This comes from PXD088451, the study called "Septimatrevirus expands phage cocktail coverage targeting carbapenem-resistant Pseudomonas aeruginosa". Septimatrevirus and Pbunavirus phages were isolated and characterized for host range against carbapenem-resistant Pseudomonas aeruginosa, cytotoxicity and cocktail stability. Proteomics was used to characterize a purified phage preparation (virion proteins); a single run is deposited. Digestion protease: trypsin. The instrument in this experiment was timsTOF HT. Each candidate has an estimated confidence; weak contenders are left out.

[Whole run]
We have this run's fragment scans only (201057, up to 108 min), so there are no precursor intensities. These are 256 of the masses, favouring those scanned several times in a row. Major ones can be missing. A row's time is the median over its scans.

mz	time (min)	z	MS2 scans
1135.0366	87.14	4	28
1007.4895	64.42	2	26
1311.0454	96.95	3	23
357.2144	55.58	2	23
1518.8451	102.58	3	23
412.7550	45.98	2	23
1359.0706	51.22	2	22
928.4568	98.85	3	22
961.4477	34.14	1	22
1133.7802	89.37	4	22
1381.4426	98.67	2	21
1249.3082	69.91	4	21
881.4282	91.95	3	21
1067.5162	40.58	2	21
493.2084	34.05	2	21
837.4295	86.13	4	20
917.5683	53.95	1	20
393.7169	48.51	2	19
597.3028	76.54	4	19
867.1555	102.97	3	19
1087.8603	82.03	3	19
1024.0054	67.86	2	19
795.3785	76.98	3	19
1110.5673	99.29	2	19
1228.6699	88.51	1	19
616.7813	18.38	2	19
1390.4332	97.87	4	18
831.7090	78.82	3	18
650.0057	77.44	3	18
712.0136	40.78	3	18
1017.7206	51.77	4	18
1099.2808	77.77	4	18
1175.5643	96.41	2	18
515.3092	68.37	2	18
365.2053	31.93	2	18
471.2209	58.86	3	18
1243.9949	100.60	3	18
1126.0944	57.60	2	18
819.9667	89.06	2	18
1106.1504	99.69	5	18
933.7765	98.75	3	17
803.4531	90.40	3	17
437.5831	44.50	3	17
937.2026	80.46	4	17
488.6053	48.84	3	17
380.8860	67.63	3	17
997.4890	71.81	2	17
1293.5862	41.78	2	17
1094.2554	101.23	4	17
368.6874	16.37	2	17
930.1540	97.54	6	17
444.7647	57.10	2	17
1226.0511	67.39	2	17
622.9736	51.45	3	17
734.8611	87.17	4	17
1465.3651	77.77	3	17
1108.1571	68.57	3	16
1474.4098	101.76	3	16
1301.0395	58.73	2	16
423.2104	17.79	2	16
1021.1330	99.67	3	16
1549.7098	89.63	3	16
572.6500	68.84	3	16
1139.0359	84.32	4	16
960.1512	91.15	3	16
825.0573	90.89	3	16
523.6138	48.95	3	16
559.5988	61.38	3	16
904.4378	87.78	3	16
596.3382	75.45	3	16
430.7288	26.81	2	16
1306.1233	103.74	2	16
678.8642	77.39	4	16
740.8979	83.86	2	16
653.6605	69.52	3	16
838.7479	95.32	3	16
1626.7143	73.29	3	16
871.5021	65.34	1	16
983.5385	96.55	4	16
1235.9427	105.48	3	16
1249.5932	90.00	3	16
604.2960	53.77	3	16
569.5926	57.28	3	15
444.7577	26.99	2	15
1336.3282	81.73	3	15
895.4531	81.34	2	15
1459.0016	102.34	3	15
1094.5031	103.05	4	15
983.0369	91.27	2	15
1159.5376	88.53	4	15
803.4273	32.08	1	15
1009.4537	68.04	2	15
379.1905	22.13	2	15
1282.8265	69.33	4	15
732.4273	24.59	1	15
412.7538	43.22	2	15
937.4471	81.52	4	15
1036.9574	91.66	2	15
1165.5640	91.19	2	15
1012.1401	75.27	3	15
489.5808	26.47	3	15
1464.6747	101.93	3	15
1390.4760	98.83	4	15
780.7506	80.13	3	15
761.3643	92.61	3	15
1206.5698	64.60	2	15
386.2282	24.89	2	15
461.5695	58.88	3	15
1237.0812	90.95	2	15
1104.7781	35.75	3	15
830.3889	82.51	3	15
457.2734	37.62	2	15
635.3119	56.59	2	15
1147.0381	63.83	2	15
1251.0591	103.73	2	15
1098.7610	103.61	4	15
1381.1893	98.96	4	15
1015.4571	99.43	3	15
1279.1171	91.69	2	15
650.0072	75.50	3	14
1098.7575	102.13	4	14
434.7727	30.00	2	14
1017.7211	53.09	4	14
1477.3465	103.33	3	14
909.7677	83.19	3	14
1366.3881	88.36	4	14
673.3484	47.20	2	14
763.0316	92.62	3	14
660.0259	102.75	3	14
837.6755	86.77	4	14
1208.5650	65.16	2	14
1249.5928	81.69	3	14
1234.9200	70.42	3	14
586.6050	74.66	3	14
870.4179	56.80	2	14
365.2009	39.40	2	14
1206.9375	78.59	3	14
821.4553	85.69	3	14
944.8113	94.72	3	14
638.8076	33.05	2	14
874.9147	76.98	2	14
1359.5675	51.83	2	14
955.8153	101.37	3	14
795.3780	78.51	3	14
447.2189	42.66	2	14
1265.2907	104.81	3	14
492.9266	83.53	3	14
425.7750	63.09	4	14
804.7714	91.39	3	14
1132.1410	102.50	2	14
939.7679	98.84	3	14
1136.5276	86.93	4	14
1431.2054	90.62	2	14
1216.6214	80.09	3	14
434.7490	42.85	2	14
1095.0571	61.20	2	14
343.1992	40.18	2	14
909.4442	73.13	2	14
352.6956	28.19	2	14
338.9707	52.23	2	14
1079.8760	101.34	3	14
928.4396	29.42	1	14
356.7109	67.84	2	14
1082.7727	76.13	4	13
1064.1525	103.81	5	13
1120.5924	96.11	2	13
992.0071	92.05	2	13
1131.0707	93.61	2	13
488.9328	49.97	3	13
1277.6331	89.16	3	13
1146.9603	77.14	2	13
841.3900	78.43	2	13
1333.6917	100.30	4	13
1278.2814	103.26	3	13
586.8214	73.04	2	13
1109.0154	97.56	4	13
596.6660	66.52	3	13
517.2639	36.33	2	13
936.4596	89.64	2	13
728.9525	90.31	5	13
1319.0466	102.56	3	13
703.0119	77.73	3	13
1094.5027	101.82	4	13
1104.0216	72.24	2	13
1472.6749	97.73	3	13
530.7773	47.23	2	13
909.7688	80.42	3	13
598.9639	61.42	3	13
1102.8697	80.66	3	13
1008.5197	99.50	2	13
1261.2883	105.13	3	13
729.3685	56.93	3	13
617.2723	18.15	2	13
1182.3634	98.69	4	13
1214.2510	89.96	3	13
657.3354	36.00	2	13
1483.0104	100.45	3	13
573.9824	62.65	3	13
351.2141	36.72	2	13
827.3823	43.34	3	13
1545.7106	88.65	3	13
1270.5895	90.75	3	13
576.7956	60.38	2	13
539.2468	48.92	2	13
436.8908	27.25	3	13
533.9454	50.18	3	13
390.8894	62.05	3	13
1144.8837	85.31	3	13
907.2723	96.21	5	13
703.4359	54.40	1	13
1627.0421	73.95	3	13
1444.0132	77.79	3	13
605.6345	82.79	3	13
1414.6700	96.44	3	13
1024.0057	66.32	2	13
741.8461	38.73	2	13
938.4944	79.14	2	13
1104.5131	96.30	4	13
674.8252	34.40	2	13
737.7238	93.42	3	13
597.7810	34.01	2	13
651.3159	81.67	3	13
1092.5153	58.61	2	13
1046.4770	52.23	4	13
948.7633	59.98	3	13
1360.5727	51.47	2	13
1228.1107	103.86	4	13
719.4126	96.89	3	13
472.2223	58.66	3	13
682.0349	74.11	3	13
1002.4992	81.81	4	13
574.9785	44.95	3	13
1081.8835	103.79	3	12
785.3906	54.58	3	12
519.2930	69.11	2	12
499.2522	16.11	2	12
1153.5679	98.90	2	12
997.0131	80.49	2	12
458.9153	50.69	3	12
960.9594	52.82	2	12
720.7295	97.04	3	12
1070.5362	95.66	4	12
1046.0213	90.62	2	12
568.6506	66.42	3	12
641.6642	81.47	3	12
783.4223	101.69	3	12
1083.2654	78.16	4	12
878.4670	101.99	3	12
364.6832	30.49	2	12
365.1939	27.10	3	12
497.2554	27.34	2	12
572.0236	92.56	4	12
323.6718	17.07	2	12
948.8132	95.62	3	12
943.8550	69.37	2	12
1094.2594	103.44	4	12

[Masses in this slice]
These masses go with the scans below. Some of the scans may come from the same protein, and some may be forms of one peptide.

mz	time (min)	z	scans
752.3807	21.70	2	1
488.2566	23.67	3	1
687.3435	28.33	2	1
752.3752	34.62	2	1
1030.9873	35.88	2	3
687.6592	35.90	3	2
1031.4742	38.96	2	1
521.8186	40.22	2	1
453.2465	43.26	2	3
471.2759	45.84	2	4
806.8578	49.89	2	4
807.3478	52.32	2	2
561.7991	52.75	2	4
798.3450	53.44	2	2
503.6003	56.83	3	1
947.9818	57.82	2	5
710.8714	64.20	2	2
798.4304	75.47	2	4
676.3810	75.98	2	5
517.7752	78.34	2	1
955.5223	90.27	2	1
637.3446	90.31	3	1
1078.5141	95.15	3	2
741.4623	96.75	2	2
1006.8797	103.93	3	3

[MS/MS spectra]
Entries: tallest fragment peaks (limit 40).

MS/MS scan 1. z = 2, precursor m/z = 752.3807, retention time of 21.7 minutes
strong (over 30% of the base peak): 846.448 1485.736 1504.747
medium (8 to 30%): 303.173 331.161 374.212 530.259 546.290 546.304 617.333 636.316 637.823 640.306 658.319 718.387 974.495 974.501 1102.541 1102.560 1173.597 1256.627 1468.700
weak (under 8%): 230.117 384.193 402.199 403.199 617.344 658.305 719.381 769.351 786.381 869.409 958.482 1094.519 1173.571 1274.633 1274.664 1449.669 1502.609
Putative peptide: TQTAQQQTATAAQR, 0.99
Assignments: 846.45: y8; 637.82: y12²⁺; 1102.56: y10; 374.21: y3; 617.33: y6; 718.39: y7; 1173.60: y11; 974.50: y9; 546.30: y5; 640.31: b6-H2O; 658.32: b6; 331.16: b3; 1256.63: y12-H2O; 303.17: y2; 530.26: b5; 1274.63: y12; 402.20: b4; 869.41: b8-H2O; 786.38: b7; 230.12: b2; 769.35: b7-NH3; 384.19: b4-H2O

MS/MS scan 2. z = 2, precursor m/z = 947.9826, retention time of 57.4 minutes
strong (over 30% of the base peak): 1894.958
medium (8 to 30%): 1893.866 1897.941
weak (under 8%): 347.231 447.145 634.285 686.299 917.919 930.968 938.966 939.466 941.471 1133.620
Putative peptide: GPGSAYTGAGSTGGSLNLISK, 0.60
Assignments: 1894.96: precursor; 634.29: b7; 939.47: precursor-NH3²⁺; 1133.62: y12; 938.97: precursor-H2O²⁺; 347.23: y3

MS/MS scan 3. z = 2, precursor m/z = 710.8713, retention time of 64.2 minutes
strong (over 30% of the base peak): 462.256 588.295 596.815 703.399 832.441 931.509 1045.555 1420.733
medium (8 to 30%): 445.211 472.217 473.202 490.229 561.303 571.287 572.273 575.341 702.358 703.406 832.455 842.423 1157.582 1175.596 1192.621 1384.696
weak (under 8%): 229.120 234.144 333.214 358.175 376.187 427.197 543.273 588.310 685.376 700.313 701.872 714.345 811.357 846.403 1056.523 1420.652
Putative peptide: EVFNVEQIEVSK, 0.99
Assignments: 832.44: y7; 1045.56: y9; 1420.73: precursor; 931.51: y8; 462.26: y4; 596.82: y10²⁺; 703.40: y6; 571.29: b5-H2O; 490.23: b4; 1192.62: y10; 575.34: y5; 1175.60: y10-NH3; 473.20: b4-NH3; 472.22: b4-H2O; 572.27: b5-NH3; 702.36: precursor-NH3²⁺; 333.21: y3; 376.19: b3; 229.12: b2; 358.18: b3-H2O; 234.14: y2; 701.87: precursor-H2O²⁺; 846.40: b7

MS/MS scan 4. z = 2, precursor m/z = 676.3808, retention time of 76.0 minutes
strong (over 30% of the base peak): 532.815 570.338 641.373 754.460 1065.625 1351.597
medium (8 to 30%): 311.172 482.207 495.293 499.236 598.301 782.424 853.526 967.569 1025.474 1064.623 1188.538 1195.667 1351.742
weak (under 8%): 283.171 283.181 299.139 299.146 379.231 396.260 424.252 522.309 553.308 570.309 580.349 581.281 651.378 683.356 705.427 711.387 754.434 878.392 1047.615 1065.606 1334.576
Putative peptide: VGMPNVLAPLQGR, 0.99
Assignments: 532.82: y10²⁺; 754.46: y7; 641.37: y6; 570.34: y5; 853.53: y8; 1064.62: y10; 311.17: int(PNV); 1195.67: y11; 967.57: y9; 598.30: b6; 499.24: b5; 782.42: b8; 495.29: int(PNVLA); 482.21: b5-NH3; 711.39: b7; 570.31: a6; 581.28: b6-NH3; 553.31: y5-NH3; 754.43: a8

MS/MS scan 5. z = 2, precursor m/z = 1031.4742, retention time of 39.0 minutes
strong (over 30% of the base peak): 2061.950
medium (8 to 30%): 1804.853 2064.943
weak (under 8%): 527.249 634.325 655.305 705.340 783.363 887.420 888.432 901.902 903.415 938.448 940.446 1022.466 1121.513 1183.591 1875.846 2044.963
Putative peptide: N(deam)AAPATGAGASAGGGSASASDLGSR, 0.85
Assignments: 2061.95: precursor; 1804.85: y22; 938.45: y23²⁺; 527.25: b6; 1022.47: precursor-H2O²⁺; 1121.51: y13; 1875.85: y23; 783.36: b10; 655.31: b8; 705.34: y7; 634.33: y6

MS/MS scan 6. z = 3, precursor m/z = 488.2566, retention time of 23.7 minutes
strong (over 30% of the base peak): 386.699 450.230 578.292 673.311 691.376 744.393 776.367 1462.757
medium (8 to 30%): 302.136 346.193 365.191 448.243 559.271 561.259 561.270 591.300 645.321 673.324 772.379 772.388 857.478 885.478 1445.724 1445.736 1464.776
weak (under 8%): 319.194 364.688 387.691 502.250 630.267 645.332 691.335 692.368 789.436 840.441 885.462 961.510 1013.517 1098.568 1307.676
Putative peptide: HQVHGNVIQSTSR, 0.99
Assignments: 578.29: y5; 1462.76: precursor; 744.39: a7; 673.31: b6; 386.70: b7²⁺; 691.38: y6; 450.23: y4; 559.27: b5; 561.26: y5-NH3; 772.39: b7; 645.32: a6; 857.48: a8; 346.19: y6²⁺; 365.19: b3; 1098.57: y10; 502.25: b4; 1013.52: b9; 885.46: b8; 961.51: y9; 1307.68: y12-H2O

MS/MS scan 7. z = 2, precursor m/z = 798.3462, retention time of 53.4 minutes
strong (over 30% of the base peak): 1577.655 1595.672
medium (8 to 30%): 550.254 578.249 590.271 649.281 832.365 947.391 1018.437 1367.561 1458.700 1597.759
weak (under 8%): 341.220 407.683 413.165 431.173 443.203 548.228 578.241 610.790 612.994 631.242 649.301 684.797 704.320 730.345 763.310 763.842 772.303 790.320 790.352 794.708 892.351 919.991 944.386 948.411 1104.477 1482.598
Putative peptide: LDSDFADQNFN(-nh3)GNR, 0.35; or LDSDFADQNFNGN(-nh3)R, 0.35
Assignments for the leading candidate: 1595.67: precursor; 947.39: y8; 1018.44: y9; 1367.56: y12; 590.27: y5; 649.28: b6; 832.37: y7; 578.25: b5; 550.25: a5; 704.32: y6; 443.20: y4; 1482.60: y13; 431.17: b4; 413.17: b4-H2O; 892.35: b8

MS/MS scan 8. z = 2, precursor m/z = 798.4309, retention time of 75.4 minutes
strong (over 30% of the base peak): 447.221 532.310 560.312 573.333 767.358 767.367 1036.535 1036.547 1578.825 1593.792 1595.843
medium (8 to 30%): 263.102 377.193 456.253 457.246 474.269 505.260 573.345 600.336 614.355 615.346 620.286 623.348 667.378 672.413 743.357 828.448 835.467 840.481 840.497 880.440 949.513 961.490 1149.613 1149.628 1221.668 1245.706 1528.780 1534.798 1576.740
Putative peptide: FDIALSNYVVQAQK, 0.99
Assignments: 1595.84: precursor; 1036.55: y9; 447.22: b4; 532.31: a5; 573.33: y5; 560.31: b5; 835.47: y7; 672.41: y6; 1149.63: y10; 949.51: y8; 474.27: y4; 667.38: y12²⁺; 457.25: y4-NH3; 263.10: b2

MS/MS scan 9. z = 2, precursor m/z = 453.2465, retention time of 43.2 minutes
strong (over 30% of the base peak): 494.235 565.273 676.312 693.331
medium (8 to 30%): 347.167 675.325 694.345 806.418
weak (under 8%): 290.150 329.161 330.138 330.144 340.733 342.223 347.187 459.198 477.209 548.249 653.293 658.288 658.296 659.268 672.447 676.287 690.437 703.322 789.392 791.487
Putative peptide: VLQAFGDR, 0.99
Assignments: 693.33: y6; 565.27: y5; 494.24: y4; 675.33: y6-H2O; 806.42: y7; 347.17: y3; 789.39: y7-NH3; 548.25: y5-NH3; 477.21: y4-NH3; 330.14: y3-NH3; 290.15: y2

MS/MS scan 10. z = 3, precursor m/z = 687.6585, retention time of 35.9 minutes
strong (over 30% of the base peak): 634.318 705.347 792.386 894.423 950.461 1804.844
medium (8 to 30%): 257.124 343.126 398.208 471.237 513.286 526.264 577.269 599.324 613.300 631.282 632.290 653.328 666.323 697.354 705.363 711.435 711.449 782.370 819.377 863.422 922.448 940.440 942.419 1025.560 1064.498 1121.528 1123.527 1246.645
Relative to scan 5, the neutral mass is about 0.98 Da lighter. The peaks in common include that scan's y6, y7, y13 and y22. Moved by the same mass: scan 5's b6 to 526.26, b10 to 782.37.
Putative peptide: NAAPATGAGASAGGGSASASDLGSR, 0.90
Assignments: 792.39: y8; 1804.84: y22; 634.32: y6; 705.35: y7; 894.42: y22-NH3²⁺; 950.46: y10; 1064.50: y12; 863.42: y9; 1121.53: y13; 922.45: b12-H2O; 257.12: b3; 782.37: b10; 940.44: b12; 526.26: b6; 631.28: y15-H2O²⁺

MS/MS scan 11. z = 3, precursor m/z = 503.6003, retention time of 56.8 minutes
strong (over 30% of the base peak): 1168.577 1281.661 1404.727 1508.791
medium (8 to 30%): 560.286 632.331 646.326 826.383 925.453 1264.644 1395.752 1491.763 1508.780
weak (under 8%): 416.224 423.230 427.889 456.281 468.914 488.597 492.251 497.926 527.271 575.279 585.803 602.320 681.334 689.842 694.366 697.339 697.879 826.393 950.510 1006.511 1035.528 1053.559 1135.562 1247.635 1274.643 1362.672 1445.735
Putative peptide: NLLDKVEHHFEK, 0.99
Assignments: 1281.66: y10; 1168.58: y9; 1508.79: precursor; 632.33: y10-H2O²⁺; 560.29: y4; 826.38: y6; 925.45: y7; 1264.64: y10-NH3; 497.93: precursor-NH3³⁺; 1053.56: y8; 423.23: y3; 697.88: y11²⁺; 1362.67: b11; 1035.53: y8-H2O; 697.34: y5; 527.27: y8²⁺; 456.28: int(LDKV); 427.89: y10³⁺

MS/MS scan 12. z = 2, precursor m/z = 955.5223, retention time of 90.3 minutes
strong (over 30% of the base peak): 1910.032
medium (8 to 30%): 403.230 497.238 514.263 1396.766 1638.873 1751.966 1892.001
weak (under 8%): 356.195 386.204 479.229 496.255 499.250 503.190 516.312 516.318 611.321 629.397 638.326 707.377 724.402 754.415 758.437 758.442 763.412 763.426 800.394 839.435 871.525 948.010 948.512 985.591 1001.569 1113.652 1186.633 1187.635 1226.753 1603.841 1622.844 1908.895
Putative peptide: SALNQPLDAEIELLEVR, 0.99
Assignments: 1910.03: precursor; 514.26: b5; 1396.77: y12; 403.23: y3; 497.24: b5-NH3; 1751.97: y15; 1638.87: y14; 386.20: b4; 758.44: y6; 871.53: y7; 496.26: b5-H2O; 724.40: b7; 611.32: b6; 839.44: b8; 356.20: int(LNQ); 629.40: y5; 707.38: b7-NH3; 516.31: y4; 1186.63: y10

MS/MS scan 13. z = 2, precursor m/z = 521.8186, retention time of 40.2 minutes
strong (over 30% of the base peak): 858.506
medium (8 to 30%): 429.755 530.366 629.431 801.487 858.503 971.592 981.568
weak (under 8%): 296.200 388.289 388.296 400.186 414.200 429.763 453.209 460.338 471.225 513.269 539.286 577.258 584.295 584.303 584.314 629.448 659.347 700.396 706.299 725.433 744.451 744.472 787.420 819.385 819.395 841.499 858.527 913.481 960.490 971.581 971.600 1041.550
Putative peptide: ALGGDVAALKK, 0.99
Assignments: 971.59: y10; 530.37: y5; 801.49: y8; 429.76: y9²⁺; 629.43: y6; 858.50: y9; 584.30: b7; 414.20: b5; 388.29: y3; 744.47: y7; 513.27: b6

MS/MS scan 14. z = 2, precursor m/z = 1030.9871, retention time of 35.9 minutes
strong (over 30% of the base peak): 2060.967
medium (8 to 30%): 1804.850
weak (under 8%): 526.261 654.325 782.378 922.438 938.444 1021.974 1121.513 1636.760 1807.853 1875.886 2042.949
Same neutral mass as scan 10, in a different charge state and at about the same time. Recurring here: scan 10's b6, b10, y13 and y22.
Putative peptide: NAAPATGAGASAGGGSASASDLGSR, 0.90
Assignments: 2060.97: precursor; 1804.85: y22; 1875.89: y23; 938.44: y23²⁺; 526.26: b6; 1021.97: precursor-H2O²⁺; 922.44: b12-H2O; 654.33: b8; 1636.76: y20; 782.38: b10; 1121.51: y13

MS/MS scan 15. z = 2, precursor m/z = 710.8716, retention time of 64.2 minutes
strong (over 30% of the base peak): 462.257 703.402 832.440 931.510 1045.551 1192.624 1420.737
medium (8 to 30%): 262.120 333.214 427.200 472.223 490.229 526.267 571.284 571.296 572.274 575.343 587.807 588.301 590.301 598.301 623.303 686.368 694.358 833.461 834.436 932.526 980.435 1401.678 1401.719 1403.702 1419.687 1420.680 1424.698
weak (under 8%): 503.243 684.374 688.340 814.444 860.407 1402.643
The same precursor as scan 3 and at about the same time. Shared peaks include scan 3's y3, y4, y5, y6, y7, y8, y9 and y10.
Putative peptide: EVFNVEQIEVSK, 0.99
Assignments: 1192.62: y10; 832.44: y7; 931.51: y8; 1420.74: precursor; 1045.55: y9; 703.40: y6; 462.26: y4; 490.23: b4; 575.34: y5; 472.22: b4-H2O; 571.28: b5-H2O; 588.30: y10-NH3²⁺; 262.12: int(FN); 587.81: y10-H2O²⁺; 686.37: y6-NH3; 333.21: y3; 572.27: b5-NH3; 814.44: y7-H2O

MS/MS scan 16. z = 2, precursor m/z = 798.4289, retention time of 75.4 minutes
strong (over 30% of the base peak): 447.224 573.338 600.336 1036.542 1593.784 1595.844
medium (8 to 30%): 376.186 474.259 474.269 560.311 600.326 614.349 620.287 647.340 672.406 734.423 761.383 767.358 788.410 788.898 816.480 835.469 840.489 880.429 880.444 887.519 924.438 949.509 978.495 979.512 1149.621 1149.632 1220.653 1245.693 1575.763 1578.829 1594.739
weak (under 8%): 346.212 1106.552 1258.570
The same precursor as scan 8 and at about the same time. Recurring here: that scan's b5, y4, y5, y6, y7, y8, y9 and y10.
Putative peptide: FDIALSNYVVQAQK, 0.99
Assignments: 1036.54: y9; 1595.84: precursor; 447.22: b4; 573.34: y5; 949.51: y8; 560.31: b5; 672.41: y6; 376.19: b3; 835.47: y7; 1220.65: y11; 474.27: y4; 1149.63: y10; 761.38: b7; 924.44: b8; 647.34: b6; 346.21: y3

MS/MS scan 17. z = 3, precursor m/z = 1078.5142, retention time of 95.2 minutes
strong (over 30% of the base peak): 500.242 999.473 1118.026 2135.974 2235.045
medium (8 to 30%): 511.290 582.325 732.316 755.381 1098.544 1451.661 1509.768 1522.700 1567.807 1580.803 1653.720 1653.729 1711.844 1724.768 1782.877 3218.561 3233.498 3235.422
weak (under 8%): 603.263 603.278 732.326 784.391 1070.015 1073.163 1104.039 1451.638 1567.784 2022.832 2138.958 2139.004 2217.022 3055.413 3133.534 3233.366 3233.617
Putative peptide: NVDNFFQETEQVAMAPSNLVPGIEPSEDR, 0.90
Assignments: 999.47: y9; 2235.05: b20; 2135.97: b19; 500.24: y9²⁺; 3233.50: precursor; 1509.77: y14; 1580.80: y15; 1653.72: b14; 511.29: int(PSNLV); 755.38: y14²⁺; 1522.70: b13; 1724.77: b15; 1098.54: y10; 1782.88: y17; 1711.84: y16; 732.32: y6; 2217.02: b20-H2O; 2139.00: y20; 1070.02: y20²⁺; 603.28: y5; 1451.64: b12

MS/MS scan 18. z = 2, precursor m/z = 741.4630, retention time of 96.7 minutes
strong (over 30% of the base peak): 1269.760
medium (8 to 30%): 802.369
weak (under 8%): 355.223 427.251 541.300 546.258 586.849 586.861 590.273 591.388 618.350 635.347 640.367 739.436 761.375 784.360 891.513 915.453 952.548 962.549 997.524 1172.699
Putative peptide: VLPPLAGQFISLVK, 0.90
Assignments: 1269.76: y12; 962.55: y9; 1172.70: y11; 586.86: y11²⁺; 591.39: b6; 891.51: y8

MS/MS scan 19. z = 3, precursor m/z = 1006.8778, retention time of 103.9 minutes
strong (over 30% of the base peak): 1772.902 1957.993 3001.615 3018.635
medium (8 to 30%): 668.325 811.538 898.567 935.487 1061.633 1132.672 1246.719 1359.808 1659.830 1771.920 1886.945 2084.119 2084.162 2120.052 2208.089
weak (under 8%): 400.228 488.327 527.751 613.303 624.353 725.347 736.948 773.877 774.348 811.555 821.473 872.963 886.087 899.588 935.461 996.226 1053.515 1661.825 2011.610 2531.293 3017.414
Putative peptide: APVDGEVGPIPAEQGELINAYSPLLTLVR, 0.90
Assignments: 1957.99: b20; 3018.64: precursor; 1772.90: b18; 935.49: b10; 1659.83: b17; 811.54: y7; 1061.63: y9; 1246.72: y11; 898.57: y8; 2084.12: y19; 1132.67: y10; 2208.09: b22; 1886.95: b19; 1359.81: y12; 668.33: b7; 2531.29: b25; 488.33: y4; 725.35: b8; 736.95: y13²⁺; 821.47: y15-NH3²⁺

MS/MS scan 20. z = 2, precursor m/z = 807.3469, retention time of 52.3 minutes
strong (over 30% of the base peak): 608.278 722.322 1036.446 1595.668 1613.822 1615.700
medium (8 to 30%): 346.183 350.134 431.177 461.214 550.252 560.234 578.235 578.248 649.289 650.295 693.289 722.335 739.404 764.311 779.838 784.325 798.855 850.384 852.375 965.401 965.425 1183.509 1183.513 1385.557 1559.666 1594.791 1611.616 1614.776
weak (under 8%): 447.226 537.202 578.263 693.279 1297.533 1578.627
Putative peptide: LDSDFADQNFN(deam)GNR, 0.98
Assignments: 1036.45: y9; 722.32: y6; 608.28: y5; 965.40: y8; 850.38: y7; 764.31: b7; 578.25: b5; 461.21: y4; 1183.51: y10; 550.25: a5; 346.18: y3; 431.18: b4; 693.29: y12²⁺; 560.23: b5-H2O; 350.13: int(SDF); 649.29: b6

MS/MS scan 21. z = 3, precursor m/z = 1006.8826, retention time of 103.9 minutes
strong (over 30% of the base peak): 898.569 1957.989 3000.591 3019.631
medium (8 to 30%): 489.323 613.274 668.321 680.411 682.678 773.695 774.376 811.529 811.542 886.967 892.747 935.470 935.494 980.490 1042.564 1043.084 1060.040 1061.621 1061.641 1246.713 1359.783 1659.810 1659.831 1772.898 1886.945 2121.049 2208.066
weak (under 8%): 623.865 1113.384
The same precursor as scan 19 and at about the same time. The peaks in common include scan 19's b19, b20, b22, y7, y8, y9, y11 and y12.
Putative peptide: APVDGEVGPIPAEQGELINAYSPLLTLVR, 0.90
Assignments: 1957.99: b20; 898.57: y8; 811.54: y7; 2121.05: b21; 1772.90: b18; 1246.71: y11; 935.49: b10; 2208.07: b22; 1042.56: y19²⁺; 1359.78: y12; 1061.64: y9; 680.41: y12²⁺; 1659.83: b17; 1886.95: b19; 668.32: b7; 623.87: y11²⁺

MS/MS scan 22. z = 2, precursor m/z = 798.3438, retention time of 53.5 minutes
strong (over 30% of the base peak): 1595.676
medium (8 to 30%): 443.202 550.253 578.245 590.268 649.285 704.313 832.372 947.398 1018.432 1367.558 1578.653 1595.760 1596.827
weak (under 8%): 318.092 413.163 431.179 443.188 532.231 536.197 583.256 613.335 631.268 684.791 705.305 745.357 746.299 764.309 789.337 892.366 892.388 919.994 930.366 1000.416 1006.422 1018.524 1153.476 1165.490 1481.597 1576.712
Putative peptide: LDSDFADQNFN(-nh3)GNR, 0.35; or LDSDFADQNFNGN(-nh3)R, 0.35
Assignments for the leading candidate: 1595.68: precursor; 947.40: y8; 1018.43: y9; 590.27: y5; 704.31: y6; 443.20: y4; 832.37: y7; 550.25: a5; 1367.56: y12; 649.29: b6; 578.25: b5; 431.18: b4; 789.34: precursor-H2O²⁺; 1165.49: y10; 764.31: b7; 631.27: b6-H2O; 583.26: y10²⁺; 1006.42: b9; 1153.48: b10; 930.37: y8-NH3; 892.37: b8; 413.16: b4-H2O; 746.30: b7-H2O; 318.09: int(DSD); 1000.42: y9-H2O

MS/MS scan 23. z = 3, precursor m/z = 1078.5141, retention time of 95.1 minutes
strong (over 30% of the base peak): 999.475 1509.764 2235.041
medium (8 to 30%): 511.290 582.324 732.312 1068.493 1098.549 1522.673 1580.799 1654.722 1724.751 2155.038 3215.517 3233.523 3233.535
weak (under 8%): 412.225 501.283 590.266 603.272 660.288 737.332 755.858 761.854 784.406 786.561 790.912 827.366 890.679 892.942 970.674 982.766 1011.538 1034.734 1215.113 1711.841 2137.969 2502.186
The same precursor as scan 17 and at about the same time. Recurring here: scan 17's b20, y5, y6, y9, y10, y14, y15 and y16.
Putative peptide: NVDNFFQETEQVAMAPSNLVPGIEPSEDR, 0.90
Assignments: 2235.04: b20; 999.48: y9; 1509.76: y14; 3233.52: precursor; 1580.80: y15; 511.29: int(PSNLV); 1724.75: b15; 1522.67: b13; 732.31: y6; 1098.55: y10; 1711.84: y16; 2502.19: b23; 603.27: y5; 790.91: y15²⁺; 737.33: b6; 590.27: b5

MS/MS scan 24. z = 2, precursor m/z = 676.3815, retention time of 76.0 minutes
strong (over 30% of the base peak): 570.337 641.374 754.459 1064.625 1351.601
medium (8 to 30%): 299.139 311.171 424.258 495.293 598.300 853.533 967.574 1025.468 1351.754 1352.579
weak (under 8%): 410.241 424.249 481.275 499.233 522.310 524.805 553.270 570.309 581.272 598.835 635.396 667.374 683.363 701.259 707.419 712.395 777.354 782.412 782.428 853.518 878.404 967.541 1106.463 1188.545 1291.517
Same precursor as scan 4 and at about the same time. Shared peaks include scan 4's b6, b8, y5, y6, y7, y8, y9 and y10.
Putative peptide: VGMPNVLAPLQGR, 0.99
Assignments: 1064.63: y10; 754.46: y7; 570.34: y5; 641.37: y6; 311.17: int(PNV); 1351.75: precursor; 967.57: y9; 424.26: int(PNVL); 598.30: b6; 495.29: int(PNVLA); 853.52: y8; 570.31: a6; 581.27: b6-NH3; 782.43: b8; 499.23: b5; 410.24: int(APLQ); 667.37: precursor-H2O²⁺

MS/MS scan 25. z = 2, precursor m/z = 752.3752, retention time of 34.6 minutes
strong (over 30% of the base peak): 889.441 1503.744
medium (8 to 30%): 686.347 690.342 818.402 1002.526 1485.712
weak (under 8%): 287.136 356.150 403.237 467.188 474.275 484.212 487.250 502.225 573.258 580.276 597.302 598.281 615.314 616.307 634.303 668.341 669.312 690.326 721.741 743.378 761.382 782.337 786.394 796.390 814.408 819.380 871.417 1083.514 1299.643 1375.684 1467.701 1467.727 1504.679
Putative peptide: GAGTSQLAGATDANAAK, 0.99
Assignments: 1503.74: precursor; 889.44: y10; 818.40: y9; 1002.53: y11; 686.35: b8; 690.34: y7; 1375.68: y15; 743.38: b9; 597.30: b7-H2O; 615.31: b7; 761.38: y8; 871.42: y10-H2O; 598.28: b7-NH3; 669.31: b8-NH3; 502.23: b6; 474.28: y5; 668.34: b8-H2O; 1083.51: b13-H2O; 814.41: b10; 484.21: b6-H2O; 796.39: b10-H2O; 403.24: y4; 287.14: b4

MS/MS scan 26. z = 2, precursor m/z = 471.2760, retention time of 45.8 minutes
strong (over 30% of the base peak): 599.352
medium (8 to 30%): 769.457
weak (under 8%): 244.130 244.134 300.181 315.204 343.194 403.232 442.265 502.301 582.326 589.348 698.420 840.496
Putative peptide: TAAVPVIDR, 0.99
Assignments: 599.35: y5; 769.46: y7; 698.42: y6; 244.13: b3; 403.23: y3; 502.30: y4; 315.20: a4; 300.18: y5²⁺; 582.33: y5-NH3; 343.19: b4; 840.50: y8

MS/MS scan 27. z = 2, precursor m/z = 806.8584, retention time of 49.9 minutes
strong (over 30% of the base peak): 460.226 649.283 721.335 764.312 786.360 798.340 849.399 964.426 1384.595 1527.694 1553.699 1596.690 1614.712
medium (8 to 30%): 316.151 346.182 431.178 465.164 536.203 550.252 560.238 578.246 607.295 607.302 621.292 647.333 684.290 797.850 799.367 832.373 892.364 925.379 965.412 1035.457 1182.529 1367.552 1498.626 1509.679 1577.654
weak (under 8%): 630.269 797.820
Against scan 20, the neutral mass is about 0.98 Da lighter. Recurring here: that scan's b4, b5, b6, b7 and y3. Shifted by that mass: scan 20's y4 to 460.23, y5 to 607.30, y6 to 721.34, y7 to 849.40, y8 to 964.43.
Putative peptide: LDSDFADQNFNGNR, 0.99
Assignments: 964.43: y8; 721.34: y6; 798.34: precursor-NH3²⁺; 649.28: b6; 1384.60: y12; 460.23: y4; 849.40: y7; 764.31: b7; 1035.46: y9; 797.85: precursor-H2O²⁺; 431.18: b4; 578.25: b5; 550.25: a5; 892.36: b8; 607.30: y5; 560.24: b5-H2O; 1182.53: y10; 346.18: y3; 465.16: int(DSDF); 684.29: y12-NH3²⁺; 1367.55: y12-NH3; 316.15: b3; 832.37: y7-NH3; 621.29: a6

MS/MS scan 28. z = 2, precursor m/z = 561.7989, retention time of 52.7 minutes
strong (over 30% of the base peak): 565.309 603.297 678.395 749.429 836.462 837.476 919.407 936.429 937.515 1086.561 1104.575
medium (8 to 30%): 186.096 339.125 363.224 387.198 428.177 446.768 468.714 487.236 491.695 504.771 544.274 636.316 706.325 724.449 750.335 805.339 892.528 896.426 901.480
Putative peptide: NATSALGGYIR, 0.99
Assignments: 565.31: y5; 937.52: y9; 678.40: y6; 836.46: y8; 749.43: y7; 504.77: y10²⁺; 428.18: b5-NH3

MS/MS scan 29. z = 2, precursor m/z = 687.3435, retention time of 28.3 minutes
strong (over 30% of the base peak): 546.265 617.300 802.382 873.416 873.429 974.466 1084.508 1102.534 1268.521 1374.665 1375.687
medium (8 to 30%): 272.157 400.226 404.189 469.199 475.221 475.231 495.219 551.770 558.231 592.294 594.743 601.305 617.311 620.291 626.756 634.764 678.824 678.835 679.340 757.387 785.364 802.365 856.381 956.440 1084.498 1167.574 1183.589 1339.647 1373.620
Putative peptide: TAVQTANAAAANDR, 0.99
Assignments: 974.47: y10; 873.42: y9; 802.38: y8; 1084.51: y11-H2O; 617.30: y6; 546.27: y5; 1102.53: y11; 551.77: y11²⁺; 601.31: y12²⁺; 1183.59: y12-H2O; 678.82: precursor-NH3²⁺; 592.29: y12-H2O²⁺; 475.22: y4; 272.16: b3; 400.23: b4; 956.44: y10-H2O; 856.38: y9-NH3; 757.39: b8; 785.36: y8-NH3; 404.19: y3

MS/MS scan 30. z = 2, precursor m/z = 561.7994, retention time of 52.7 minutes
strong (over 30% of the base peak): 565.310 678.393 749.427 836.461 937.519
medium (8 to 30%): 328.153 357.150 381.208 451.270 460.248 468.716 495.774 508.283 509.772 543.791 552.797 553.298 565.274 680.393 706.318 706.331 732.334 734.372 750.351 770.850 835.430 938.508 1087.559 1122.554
Same precursor as scan 28 and at about the same time. Recurring here: scan 28's y5, y6, y7, y8 and y9.
Putative peptide: NATSALGGYIR, 0.99
Assignments: 565.31: y5; 836.46: y8; 678.39: y6; 937.52: y9; 749.43: y7; 495.77: y10-H2O²⁺; 553.30: precursor-H2O²⁺ 13C; 508.28: y4; 552.80: precursor-H2O²⁺; 451.27: y3; 460.25: y9-H2O²⁺

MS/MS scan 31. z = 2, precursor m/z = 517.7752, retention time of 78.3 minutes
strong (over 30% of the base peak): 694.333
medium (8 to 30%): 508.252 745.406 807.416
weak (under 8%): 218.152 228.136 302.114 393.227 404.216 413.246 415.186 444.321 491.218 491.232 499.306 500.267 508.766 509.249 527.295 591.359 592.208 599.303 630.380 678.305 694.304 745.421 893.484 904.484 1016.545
Putative peptide: GGLIWDFAR, 0.99
Assignments: 694.33: y5; 508.25: y4; 807.42: y6; 393.23: y3; 404.22: y6²⁺; 491.22: y4-NH3; 302.11: int(WD); 527.30: b5; 228.14: b3; 508.77: precursor-H2O²⁺; 499.31: a5

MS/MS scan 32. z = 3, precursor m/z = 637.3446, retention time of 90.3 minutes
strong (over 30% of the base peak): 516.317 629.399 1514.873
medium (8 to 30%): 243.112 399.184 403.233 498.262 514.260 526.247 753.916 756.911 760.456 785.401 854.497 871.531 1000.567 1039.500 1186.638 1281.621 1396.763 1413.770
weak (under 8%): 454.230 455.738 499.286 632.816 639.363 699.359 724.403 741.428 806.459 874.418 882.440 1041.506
Same neutral mass as scan 12, in a different charge state and at about the same time. Recurring here: that scan's b5, b7, y3, y4, y5, y7, y10 and y12.
Putative peptide: SALNQPLDAEIELLEVR, 0.90
Assignments: 629.40: y5; 516.32: y4; 871.53: y7; 514.26: b5; 403.23: y3; 1039.50: b10; 1000.57: y8; 1281.62: b12; 1396.76: y12; 854.50: y7-NH3; 1186.64: y10; 753.92: y13-H2O²⁺; 741.43: y6-NH3; 724.40: b7; 499.29: y4-NH3; 454.23: int(QPLD)

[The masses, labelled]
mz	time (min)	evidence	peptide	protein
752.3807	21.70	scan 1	TQTAQQQTATAAQR	Tape measure protein (A0A3S8G5Z1)
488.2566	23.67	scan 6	HQVHGNVIQSTSR	-
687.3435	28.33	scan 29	TAVQTANAAAANDR	a variant or close relative of Tape measure protein (A0A3S8G5Z1)
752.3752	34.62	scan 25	GAGTSQLAGATDANAAK	Tape measure protein (A0A3S8G5Z1)
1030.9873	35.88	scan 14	NAAPATGAGASAGGGSASASDLGSR	-
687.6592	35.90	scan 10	NAAPATGAGASAGGGSASASDLGSR	-
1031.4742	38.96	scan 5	N(deam)AAPATGAGASAGGGSASASDLGSR	-
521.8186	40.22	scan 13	ALGGDVAALKK	-
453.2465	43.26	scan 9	VLQAFGDR	-
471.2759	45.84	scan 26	TAAVPVIDR	-
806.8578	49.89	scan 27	LDSDFADQNFNGNR	-
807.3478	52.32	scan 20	LDSDFADQNFN(deam)GNR	-
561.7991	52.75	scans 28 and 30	NATSALGGYIR	Tape measure protein (A0A3S8G5Z1)
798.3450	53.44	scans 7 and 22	LDSDFADQNFN(-nh3)GNR (only a guess)	-
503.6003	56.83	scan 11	NLLDKVEHHFEK	-
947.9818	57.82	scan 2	GPGSAYTGAGSTGGSLNLISK (uncertain)	-
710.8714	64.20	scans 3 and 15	EVFNVEQIEVSK	-
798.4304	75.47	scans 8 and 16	FDIALSNYVVQAQK	-
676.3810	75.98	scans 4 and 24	VGMPNVLAPLQGR	-
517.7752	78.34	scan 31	GGLIWDFAR	-
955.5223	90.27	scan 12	SALNQPLDAEIELLEVR	-
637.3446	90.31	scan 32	SALNQPLDAEIELLEVR	-
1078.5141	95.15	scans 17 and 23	NVDNFFQETEQVAMAPSNLVPGIEPSEDR	-
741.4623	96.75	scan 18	VLPPLAGQFISLVK	-
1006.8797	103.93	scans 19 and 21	APVDGEVGPIPAEQGELINAYSPLLTLVR	-

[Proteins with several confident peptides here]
- Scans 1, 25, 28, 29 and 30: 4 peptides of Tape measure protein (S3_021, A0A3S8G5Z1, Pseudomonas phage vB_PaeS_SCUT-S3) or of its close relatives.